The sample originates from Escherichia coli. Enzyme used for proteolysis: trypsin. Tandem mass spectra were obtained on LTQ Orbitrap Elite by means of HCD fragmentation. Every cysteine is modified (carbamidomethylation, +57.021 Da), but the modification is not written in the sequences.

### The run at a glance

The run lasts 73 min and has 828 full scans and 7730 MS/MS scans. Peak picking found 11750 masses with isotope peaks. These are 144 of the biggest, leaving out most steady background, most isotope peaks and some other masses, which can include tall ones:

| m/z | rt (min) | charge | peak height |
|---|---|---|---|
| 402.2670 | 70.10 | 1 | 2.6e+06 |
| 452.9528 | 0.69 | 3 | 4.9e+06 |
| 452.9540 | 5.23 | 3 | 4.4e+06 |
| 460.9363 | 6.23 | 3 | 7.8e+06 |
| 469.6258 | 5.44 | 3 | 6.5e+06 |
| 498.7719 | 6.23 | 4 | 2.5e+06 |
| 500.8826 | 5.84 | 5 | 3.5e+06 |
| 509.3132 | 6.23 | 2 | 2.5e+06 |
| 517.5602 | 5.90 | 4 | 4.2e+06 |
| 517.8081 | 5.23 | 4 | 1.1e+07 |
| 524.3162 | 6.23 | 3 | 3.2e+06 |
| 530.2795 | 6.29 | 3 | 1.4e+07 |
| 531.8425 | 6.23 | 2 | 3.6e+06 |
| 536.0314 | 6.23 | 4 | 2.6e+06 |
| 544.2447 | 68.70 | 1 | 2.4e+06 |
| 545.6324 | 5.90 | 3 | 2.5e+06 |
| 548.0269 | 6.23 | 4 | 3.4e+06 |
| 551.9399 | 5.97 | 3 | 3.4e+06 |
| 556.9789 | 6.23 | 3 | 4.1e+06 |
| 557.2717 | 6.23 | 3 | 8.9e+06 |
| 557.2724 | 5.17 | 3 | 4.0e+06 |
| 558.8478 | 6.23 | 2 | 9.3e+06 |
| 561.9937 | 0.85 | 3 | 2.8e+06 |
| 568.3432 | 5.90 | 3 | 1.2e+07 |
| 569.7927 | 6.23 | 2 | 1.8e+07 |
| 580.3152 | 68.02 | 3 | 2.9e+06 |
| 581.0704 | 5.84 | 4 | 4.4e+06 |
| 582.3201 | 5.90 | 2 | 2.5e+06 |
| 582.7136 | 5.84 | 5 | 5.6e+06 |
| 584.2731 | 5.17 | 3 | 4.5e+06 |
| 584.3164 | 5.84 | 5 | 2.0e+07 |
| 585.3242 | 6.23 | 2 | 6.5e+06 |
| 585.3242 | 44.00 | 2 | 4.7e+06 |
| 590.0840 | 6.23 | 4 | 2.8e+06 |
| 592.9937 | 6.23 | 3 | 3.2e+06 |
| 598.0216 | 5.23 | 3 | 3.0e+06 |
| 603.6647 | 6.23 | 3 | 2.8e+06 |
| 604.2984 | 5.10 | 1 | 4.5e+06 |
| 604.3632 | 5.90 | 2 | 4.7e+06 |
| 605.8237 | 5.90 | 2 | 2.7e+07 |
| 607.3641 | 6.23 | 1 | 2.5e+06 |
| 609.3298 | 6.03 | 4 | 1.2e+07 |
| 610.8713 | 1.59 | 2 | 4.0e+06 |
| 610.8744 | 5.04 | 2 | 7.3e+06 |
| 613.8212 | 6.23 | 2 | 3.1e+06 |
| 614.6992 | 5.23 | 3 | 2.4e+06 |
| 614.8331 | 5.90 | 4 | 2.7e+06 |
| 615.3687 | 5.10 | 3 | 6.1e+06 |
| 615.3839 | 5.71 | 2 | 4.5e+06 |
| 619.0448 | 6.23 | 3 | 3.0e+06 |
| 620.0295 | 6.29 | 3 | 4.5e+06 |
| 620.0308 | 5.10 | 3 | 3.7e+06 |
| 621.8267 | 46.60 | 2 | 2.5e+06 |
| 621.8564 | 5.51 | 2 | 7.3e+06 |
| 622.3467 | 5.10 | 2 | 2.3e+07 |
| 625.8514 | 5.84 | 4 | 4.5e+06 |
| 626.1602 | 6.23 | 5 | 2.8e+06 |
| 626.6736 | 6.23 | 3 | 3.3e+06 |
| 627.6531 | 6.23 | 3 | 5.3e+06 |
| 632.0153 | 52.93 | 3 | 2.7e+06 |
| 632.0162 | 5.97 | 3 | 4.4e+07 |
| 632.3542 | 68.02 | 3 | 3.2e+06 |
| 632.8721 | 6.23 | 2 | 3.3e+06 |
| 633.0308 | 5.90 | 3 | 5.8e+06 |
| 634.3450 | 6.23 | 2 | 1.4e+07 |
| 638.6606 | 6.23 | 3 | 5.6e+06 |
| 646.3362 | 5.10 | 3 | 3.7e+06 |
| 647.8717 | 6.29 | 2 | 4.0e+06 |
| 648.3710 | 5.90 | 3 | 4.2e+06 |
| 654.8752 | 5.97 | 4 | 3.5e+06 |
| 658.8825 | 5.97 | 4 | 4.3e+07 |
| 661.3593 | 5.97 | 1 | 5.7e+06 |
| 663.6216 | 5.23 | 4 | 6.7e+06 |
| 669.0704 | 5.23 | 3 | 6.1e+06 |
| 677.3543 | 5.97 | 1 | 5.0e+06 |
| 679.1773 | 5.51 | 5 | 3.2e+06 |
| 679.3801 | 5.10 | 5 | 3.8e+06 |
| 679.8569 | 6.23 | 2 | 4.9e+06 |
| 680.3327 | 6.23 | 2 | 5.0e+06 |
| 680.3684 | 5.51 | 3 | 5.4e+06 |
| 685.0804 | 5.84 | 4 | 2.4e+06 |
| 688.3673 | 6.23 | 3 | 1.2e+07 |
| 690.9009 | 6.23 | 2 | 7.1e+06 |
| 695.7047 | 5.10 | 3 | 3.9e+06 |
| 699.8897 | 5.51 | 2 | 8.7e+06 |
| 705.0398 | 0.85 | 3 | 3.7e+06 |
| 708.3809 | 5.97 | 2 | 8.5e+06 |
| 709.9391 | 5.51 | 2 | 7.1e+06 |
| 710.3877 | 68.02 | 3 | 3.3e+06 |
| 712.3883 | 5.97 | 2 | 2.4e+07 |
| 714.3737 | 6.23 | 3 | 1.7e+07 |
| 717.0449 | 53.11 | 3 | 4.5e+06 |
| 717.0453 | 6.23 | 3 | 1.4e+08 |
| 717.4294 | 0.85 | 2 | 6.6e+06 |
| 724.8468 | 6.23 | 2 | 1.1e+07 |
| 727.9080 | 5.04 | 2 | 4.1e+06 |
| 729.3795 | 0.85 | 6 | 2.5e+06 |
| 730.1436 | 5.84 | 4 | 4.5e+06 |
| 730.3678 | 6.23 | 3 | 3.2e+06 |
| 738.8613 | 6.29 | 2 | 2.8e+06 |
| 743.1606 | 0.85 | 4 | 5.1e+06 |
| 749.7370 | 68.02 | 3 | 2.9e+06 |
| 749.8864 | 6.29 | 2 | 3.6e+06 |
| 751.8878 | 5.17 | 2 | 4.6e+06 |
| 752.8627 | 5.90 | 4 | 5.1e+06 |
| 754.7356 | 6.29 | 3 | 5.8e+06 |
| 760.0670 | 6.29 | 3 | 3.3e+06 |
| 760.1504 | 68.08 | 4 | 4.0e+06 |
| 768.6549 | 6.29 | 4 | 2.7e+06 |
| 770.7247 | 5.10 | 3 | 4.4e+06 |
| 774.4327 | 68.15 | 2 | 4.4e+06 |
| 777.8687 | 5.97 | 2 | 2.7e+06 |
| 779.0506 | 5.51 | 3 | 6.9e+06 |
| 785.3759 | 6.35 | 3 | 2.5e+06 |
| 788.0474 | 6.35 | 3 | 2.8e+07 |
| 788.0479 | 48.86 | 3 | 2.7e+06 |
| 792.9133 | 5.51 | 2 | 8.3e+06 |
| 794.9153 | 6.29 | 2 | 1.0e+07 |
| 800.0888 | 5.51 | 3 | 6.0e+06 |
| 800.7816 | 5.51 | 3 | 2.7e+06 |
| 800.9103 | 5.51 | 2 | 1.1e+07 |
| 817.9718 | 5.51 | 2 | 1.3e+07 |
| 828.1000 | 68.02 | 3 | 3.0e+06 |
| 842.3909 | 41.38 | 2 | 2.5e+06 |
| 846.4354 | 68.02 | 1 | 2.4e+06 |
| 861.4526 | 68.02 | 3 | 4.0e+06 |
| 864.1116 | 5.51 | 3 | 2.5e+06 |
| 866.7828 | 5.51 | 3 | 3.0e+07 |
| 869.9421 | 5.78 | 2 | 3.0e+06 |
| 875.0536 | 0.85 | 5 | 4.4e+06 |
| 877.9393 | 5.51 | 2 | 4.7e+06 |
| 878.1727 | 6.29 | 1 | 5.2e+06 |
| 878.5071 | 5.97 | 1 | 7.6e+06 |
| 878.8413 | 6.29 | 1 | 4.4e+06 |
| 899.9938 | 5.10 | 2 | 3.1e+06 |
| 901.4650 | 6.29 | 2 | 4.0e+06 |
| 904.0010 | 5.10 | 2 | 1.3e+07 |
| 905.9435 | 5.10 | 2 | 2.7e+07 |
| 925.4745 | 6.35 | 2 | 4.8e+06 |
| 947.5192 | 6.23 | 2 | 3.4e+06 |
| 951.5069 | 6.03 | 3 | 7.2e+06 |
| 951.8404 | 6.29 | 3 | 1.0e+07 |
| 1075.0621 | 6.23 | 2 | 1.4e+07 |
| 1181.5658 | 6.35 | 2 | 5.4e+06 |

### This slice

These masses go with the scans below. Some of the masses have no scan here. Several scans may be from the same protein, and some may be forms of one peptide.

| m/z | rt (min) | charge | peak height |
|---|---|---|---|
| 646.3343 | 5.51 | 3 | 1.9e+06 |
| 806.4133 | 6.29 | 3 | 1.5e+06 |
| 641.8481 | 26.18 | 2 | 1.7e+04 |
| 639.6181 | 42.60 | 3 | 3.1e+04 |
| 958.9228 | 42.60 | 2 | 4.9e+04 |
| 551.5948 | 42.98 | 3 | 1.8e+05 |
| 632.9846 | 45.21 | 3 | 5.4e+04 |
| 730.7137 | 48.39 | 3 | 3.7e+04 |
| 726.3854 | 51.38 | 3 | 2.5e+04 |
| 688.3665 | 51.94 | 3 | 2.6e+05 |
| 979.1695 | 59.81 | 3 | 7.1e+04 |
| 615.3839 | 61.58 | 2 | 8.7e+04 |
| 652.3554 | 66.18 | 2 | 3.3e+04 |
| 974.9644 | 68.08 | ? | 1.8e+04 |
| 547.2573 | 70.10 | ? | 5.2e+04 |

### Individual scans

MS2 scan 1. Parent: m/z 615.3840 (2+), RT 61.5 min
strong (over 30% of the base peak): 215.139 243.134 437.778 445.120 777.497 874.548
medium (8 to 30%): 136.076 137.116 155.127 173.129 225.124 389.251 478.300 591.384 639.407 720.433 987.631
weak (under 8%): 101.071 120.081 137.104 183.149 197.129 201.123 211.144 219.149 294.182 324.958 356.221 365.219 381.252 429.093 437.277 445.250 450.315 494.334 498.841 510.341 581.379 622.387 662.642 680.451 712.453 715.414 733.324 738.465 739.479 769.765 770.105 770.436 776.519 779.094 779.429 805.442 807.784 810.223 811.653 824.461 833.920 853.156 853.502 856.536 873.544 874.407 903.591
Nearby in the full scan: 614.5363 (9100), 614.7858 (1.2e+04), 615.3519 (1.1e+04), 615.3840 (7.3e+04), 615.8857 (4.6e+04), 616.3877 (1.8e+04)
ID: ELLPPVALLEK[+8.0142] [99%]
Source protein: Phospho-2-dehydro-3-deoxyheptonate aldolase, Phe-sensitive (aroG, P0AB92)
What each peak is:
mz,ion
137.12,y1-H2O
155.13,y1
183.15,int LP-CO
197.13,int PV
211.14,int LP
215.14,a2
225.12,b2-H2O
243.13,b2
294.18,int PPV
356.22,b3
365.22,int PPVA
381.25,int PVAL
389.25,y7^2+
437.78,y8^2+
478.30,int PPVAL
494.33,int PVALL
510.34,y4
581.38,y5
591.38,int PPVALL
680.45,y6
720.43,b7
777.50,y7
856.54,y8-H2O
874.55,y8
987.63,y9

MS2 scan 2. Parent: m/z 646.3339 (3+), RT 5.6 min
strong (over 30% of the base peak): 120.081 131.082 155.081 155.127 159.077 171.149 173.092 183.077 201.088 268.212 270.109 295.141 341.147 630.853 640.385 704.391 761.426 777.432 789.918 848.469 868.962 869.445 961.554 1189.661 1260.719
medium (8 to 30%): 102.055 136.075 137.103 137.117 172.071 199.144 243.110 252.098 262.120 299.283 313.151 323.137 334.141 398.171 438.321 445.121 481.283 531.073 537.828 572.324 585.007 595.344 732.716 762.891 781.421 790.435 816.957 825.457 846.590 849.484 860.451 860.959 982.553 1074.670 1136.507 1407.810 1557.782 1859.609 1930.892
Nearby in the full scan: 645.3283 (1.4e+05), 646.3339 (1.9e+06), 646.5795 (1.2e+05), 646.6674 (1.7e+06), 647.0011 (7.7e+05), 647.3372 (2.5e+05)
ID: EASAGNFADLLAHSDGLIK[+8.0142] [99%]
Source protein: Glutaredoxin 2 (grxB, P0AC61)
What each peak is:
mz,ion
102.06,a1
120.08,Imm-F
131.08,int AS-CO
137.12,y1-H2O
155.13,y1
159.08,int AS
172.07,int GN
173.09,a2
183.08,b2-H2O
201.09,b2
243.11,int AGN
262.12,int NF
268.21,y2
270.11,b3-H2O
334.14,int FAD
341.15,b4-H2O
398.17,b5-H2O
438.32,y4
481.28,y9^2+
537.83,y10^2+
595.34,y11^2+
630.85,y12^2+
640.39,y6
704.39,y13^2+
761.43,y14^2+
777.43,y7
781.42,y15-NH3^2+
789.92,y15^2+
848.47,y8
860.45,y17-NH3^2+
860.96,y17-NH3^2+ M+1
868.96,y17^2+
961.55,y9
1189.66,y11
1260.72,y12

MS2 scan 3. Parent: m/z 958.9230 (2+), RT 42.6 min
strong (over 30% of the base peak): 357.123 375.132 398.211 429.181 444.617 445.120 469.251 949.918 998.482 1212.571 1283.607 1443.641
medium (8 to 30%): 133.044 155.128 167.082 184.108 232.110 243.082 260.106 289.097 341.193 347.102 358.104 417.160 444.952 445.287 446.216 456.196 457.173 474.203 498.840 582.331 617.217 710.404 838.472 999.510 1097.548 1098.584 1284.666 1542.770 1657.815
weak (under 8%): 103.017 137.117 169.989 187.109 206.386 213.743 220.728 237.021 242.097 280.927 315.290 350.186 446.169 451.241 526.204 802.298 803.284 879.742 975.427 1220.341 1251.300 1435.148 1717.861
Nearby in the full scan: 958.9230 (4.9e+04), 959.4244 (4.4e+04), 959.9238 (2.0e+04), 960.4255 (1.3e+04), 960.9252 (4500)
ID: QMDVCADVCQQIAGGEK[+8.0142] [99%]
Source protein: Phospho-2-dehydro-3-deoxyheptonate aldolase, Phe-sensitive (aroG, P0AB92)
What each peak is:
mz,ion
133.04,Imm-C(cam)
137.12,y1-H2O
155.13,y1
232.11,a2
242.10,b2-H2O
243.08,b2-NH3
260.11,b2
289.10,int CQ
341.19,y3
347.10,int CAD
357.12,b3-H2O
358.10,b3-NH3
375.13,b3
398.21,y4
446.17,int DVCA
451.24,y5-H2O
456.20,b4-H2O
457.17,b4-NH3
469.25,y5
474.20,b4
582.33,y6
710.40,y7
802.30,b7-H2O
803.28,b7-NH3
949.92,precursor-H2O^2+
998.48,y9
1097.55,y10
1212.57,y11
1283.61,y12
1443.64,y13

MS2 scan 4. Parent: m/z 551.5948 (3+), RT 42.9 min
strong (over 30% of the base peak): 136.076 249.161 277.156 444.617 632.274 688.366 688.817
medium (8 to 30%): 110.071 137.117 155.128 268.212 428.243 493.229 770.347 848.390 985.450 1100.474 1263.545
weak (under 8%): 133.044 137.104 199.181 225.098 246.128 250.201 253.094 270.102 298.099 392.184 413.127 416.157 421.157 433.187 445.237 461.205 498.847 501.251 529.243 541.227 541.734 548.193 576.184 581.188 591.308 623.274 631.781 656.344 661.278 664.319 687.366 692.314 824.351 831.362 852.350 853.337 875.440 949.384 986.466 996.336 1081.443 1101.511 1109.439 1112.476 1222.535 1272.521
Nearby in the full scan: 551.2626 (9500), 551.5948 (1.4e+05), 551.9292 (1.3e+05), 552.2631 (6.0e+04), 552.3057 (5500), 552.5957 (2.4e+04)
ID: LYIYDHCPYCLK[+8.0142] [99%]
Source protein: Glutaredoxin 2 (grxB, P0AC61)
What each peak is:
mz,ion
110.07,Imm-H
133.04,Imm-C(cam)
136.08,Imm-Y
137.12,y1-H2O
155.13,y1
225.10,int DH-CO
249.16,a2
250.20,y2-H2O
253.09,int DH
268.21,y2
270.10,int HC-CO
277.16,b2
298.10,int HC
392.18,int IYD
413.13,int DHC
416.16,int YDH
421.16,int CPY
428.24,y3
493.23,y7^2+
529.24,int IYDH
541.73,y8-H2O^2+
581.19,int CPYC
591.31,y4
623.27,y9-H2O^2+
632.27,y9^2+
688.37,y5
688.82,y10^2+
770.35,y11^2+
831.36,y6-NH3
848.39,y6
985.45,y7
1100.47,y8
1263.55,y9

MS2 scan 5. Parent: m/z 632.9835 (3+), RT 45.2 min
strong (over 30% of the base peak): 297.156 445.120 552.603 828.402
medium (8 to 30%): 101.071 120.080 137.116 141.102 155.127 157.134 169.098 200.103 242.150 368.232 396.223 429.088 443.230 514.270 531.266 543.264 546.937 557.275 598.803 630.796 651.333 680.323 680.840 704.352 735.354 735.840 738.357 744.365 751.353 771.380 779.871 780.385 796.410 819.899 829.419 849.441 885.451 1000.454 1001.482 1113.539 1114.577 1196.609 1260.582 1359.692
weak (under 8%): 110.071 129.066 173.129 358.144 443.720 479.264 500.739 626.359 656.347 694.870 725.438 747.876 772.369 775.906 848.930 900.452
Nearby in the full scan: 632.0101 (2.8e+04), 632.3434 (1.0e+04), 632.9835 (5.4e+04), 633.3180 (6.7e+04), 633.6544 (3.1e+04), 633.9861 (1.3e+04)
ID: AGLPAQVM[+15.9949]IDFSHANSSK[+8.0142] [99%]
Source protein: Phospho-2-dehydro-3-deoxyheptonate aldolase, Phe-sensitive (aroG, P0AB92)
What each peak is:
mz,ion
101.07,a2
110.07,Imm-H
120.08,Imm-F
129.07,b2
137.12,y1-H2O
155.13,y1
242.15,b3
297.16,int PAQ
396.22,int PAQV
443.23,y4
500.74,y9^2+
514.27,y5
552.60,y15^3+
557.28,y10^2+
630.80,y11^2+
651.33,y6
680.32,y12^2+
735.35,y13-H2O^2+
735.84,y13-NH3^2+
738.36,y7
744.37,y13^2+
747.88,y14-CH4SO^2+
779.87,y14^2+
819.90,y15-NH3^2+
828.40,b16^2+
1000.45,y9
1113.54,y10
1260.58,y11

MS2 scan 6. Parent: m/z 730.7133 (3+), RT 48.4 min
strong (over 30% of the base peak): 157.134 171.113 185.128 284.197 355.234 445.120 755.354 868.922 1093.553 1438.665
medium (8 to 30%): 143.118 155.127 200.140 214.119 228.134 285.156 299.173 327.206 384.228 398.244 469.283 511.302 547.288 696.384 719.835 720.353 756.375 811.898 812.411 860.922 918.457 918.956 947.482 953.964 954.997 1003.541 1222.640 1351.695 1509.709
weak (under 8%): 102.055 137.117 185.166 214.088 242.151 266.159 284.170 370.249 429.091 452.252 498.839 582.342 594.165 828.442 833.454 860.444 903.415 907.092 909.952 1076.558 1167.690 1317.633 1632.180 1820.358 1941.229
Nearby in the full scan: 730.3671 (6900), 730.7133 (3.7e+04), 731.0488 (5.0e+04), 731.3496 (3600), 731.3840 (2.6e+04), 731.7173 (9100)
ID: ALVAVNLASEEPYHNALNEK[+8.0142] [99%]
Source protein: Universal stress protein E (uspE, P0AAC2)
What each peak is:
mz,ion
102.06,Imm-E
137.12,y1-H2O
143.12,int VA-CO
155.13,y1
157.13,a2
171.11,int VA
185.13,b2
200.14,int NL-CO
214.12,int VN
228.13,int NL
266.16,y2-H2O
284.17,y2
284.20,b3
285.16,int AVN
299.17,int NLA
355.23,b4
384.23,int VAVN
511.30,y4
547.29,y9^2+
582.34,y5
696.38,y6
719.84,y12^2+
755.35,y13^2+
811.90,y14^2+
868.92,y15^2+
909.95,y16-NH3^2+
918.46,y16^2+
918.96,y16^2+ M+1
953.96,y17^2+
1093.55,y9
1438.67,y12
1509.71,y13

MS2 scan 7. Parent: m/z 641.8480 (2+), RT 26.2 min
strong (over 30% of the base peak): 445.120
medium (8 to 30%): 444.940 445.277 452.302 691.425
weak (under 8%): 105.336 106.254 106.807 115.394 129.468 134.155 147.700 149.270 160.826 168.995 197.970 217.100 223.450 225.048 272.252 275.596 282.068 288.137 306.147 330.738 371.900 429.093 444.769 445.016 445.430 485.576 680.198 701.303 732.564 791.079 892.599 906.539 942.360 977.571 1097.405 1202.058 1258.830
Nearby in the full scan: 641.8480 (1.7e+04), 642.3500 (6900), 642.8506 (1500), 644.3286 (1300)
ID: FSAASQPAAPVTK[+8.0142] [45%]
Source protein: Negative modulator of initiation of replication (seqA, P0AFY8), if the peptide is right
What each peak is:
mz,ion
217.10,b2-H2O
288.14,b3-H2O
306.15,b3
452.30,y4
691.43,y7

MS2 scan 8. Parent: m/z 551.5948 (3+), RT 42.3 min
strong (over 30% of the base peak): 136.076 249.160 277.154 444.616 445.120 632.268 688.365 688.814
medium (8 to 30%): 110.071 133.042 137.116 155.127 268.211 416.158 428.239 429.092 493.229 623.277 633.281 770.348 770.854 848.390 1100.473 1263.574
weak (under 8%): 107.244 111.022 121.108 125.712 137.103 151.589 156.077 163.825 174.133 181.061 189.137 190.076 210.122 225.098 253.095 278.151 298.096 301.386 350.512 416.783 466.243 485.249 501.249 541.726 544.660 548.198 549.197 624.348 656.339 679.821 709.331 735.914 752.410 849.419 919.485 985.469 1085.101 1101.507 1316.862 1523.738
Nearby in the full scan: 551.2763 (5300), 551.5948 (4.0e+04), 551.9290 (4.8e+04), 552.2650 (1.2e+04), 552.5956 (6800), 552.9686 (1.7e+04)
Same precursor as scan 4. Shared peaks include scan 4's y3, y5, y6, y7^2+, y8, y9^2+, y10^2+ and y11^2+.
ID: LYIYDHCPYCLK[+8.0142] [99%]
Source protein: Glutaredoxin 2 (grxB, P0AC61)
What each peak is:
mz,ion
110.07,Imm-H
133.04,Imm-C(cam)
136.08,Imm-Y
137.12,y1-H2O
155.13,y1
225.10,int DH-CO
249.16,a2
253.10,int DH
268.21,y2
277.15,b2
298.10,int HC
416.16,int YDH
428.24,y3
493.23,y7^2+
541.73,y8-H2O^2+
623.28,y9-H2O^2+
632.27,y9^2+
688.37,y5
688.81,y10^2+
770.35,y11^2+
770.85,y11^2+ M+1
848.39,y6
1100.47,y8

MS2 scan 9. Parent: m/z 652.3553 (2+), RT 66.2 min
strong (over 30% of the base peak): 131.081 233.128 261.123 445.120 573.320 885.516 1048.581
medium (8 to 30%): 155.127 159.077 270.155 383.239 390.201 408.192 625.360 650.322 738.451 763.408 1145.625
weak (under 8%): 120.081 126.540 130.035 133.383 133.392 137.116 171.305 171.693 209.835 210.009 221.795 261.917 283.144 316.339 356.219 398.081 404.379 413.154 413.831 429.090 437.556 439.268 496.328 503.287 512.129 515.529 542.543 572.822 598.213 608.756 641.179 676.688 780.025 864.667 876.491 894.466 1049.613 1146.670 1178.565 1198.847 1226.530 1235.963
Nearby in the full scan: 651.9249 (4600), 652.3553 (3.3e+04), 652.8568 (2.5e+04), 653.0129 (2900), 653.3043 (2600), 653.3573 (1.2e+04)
ID: SAPYFLEILDK[+8.0142] [99%]
Source protein: Sugar phosphatase YidA (yidA, P0A8Y5)
What each peak is:
mz,ion
120.08,Imm-F
131.08,a2
137.12,y1-H2O
155.13,y1
159.08,b2
233.13,int PY-CO
261.12,int PY
270.16,y2
356.22,int LEI
383.24,y3
390.20,int FLE
408.19,int PYF
496.33,y4
503.29,int FLEI
573.32,y9^2+
625.36,y5
650.32,int PYFLE
738.45,y6
763.41,int PYFLEI
885.52,y7
1048.58,y8
1145.63,y9

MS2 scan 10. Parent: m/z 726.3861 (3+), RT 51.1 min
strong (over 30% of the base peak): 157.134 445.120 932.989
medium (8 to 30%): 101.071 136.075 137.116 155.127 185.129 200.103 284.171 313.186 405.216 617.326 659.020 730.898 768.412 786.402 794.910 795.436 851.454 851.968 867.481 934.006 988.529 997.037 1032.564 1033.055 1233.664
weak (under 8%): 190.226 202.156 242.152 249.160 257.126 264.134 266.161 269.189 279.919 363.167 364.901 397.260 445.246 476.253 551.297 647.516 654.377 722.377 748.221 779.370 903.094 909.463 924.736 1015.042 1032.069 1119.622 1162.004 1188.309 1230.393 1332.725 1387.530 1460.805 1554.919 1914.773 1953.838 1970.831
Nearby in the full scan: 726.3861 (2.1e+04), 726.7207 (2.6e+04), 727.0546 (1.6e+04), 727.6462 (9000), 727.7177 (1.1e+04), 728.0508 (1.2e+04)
ID: LAQYIQQVDDK[+8.0142]VNQELEK[+8.0142] [99%]
Source protein: Chain length determinant protein (wzzB, P76372)
What each peak is:
mz,ion
101.07,Imm-Q
136.08,Imm-Y
137.12,y1-H2O
155.13,y1
157.13,a2
185.13,b2
266.16,y2-H2O
284.17,y2
313.19,b3
363.17,int AQY
397.26,y3
405.22,int QYI
476.25,b4
551.30,y9-NH3^2+
617.33,y10^2+
722.38,y12-NH3^2+
768.41,y6
786.40,y13-NH3^2+
794.91,y13^2+
851.45,y14^2+
867.48,y7
932.99,y15^2+

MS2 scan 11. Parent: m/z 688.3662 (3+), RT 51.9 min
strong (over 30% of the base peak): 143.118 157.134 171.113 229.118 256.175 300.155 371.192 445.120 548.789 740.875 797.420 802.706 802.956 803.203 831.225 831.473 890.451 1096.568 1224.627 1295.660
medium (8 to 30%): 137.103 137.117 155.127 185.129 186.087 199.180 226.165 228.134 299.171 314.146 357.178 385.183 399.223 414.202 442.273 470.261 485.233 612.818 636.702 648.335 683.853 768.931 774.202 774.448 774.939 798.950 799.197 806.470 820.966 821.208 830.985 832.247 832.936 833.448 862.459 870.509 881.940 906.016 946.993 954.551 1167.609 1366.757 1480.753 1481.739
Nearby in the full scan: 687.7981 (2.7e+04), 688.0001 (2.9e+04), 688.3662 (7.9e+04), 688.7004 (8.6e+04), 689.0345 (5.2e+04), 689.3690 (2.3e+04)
ID: VAIDAINAAGAPHCFLSVTK[+8.0142] [99%]
Source protein: Phospho-2-dehydro-3-deoxyheptonate aldolase, Phe-sensitive (aroG, P0AB92)
What each peak is:
mz,ion
137.12,y1-H2O
143.12,a2
155.13,y1
157.13,int AI-CO
171.11,b2
185.13,int AI
186.09,int NA
228.13,int IN
229.12,int ID
256.18,y2
299.17,int AIN
300.16,int AID
314.15,int NAAG
371.19,int AIDA
399.22,b4
442.27,y4
470.26,b5
548.79,y9^2+
612.82,y11^2+
648.34,y12^2+
683.85,y13^2+
740.88,y14^2+
797.42,y15^2+
832.94,y16^2+
862.46,y7
881.94,y17-NH3^2+
890.45,y17^2+
946.99,y18^2+
1096.57,y9
1167.61,y10
1224.63,y11
1295.66,y12
1480.75,y14

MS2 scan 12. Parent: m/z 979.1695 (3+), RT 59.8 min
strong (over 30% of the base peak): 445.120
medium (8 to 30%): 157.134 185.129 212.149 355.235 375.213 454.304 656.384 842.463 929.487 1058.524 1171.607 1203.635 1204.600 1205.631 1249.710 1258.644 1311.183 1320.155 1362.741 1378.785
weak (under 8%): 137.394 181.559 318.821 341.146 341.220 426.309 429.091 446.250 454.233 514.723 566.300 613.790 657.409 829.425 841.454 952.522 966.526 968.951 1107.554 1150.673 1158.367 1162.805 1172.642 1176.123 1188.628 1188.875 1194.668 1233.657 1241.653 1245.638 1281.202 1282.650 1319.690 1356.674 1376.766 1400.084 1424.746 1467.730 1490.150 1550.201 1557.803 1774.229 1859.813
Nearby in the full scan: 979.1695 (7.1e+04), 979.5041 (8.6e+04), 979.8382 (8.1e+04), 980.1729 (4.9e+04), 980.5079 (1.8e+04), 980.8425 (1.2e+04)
ID: AIIGVMVESHLVEGNQSLESGEPLAYGK[+8.0142] [90%]
Source protein: Phospho-2-dehydro-3-deoxyheptonate aldolase, Phe-sensitive (aroG, P0AB92)
What each peak is:
mz,ion
157.13,a2
185.13,b2
212.15,y2
355.24,b4
375.21,y3
426.31,a5
446.25,y4
454.30,b5
656.38,y6
842.46,y8
929.49,y9
1058.52,y10
1171.61,y11
1245.64,b24^2+
1249.71,b12
1258.64,y12

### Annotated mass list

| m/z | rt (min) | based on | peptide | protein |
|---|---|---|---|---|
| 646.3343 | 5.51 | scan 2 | EASAGNFADLLAHSDGLIK[+8.0142] | grxB |
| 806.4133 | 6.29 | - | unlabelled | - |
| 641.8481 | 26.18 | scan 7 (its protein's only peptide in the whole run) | FSAASQPAAPVTK[+8.0142] (only a guess) | seqA, if the peptide is right (rests on one peptide) |
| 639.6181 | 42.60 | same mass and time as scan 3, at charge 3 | QMDVCADVCQQIAGGEK[+8.0142] | aroG |
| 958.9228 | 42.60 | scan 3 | QMDVCADVCQQIAGGEK[+8.0142] | aroG |
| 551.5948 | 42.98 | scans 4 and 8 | LYIYDHCPYCLK[+8.0142] | grxB |
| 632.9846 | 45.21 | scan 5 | AGLPAQVM[+15.9949]IDFSHANSSK[+8.0142] | aroG |
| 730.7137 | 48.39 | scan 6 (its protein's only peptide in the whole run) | ALVAVNLASEEPYHNALNEK[+8.0142] | uspE (rests on one peptide) |
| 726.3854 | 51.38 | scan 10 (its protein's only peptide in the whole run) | LAQYIQQVDDK[+8.0142]VNQELEK[+8.0142] | wzzB (rests on one peptide) |
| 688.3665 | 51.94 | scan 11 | VAIDAINAAGAPHCFLSVTK[+8.0142] | aroG |
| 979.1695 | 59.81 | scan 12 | AIIGVMVESHLVEGNQSLESGEPLAYGK[+8.0142] | aroG |
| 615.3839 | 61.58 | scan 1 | ELLPPVALLEK[+8.0142] | aroG |
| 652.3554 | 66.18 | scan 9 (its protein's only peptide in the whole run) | SAPYFLEILDK[+8.0142] | yidA (rests on one peptide) |
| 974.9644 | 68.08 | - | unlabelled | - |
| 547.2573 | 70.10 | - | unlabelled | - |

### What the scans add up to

- Scans 1, 3, 5, 11 and 12: 5 peptides of Phospho-2-dehydro-3-deoxyheptonate aldolase, Phe-sensitive (aroG, P0AB92). These scans cover residues 15-25, 195-214, 256-273 and 278-322 of its 350 residues.
- Scans 2, 4 and 8: 2 peptides of Glutaredoxin 2 (grxB, P0AC61). These scans cover residues 3-14 and 127-145 of its 215 residues.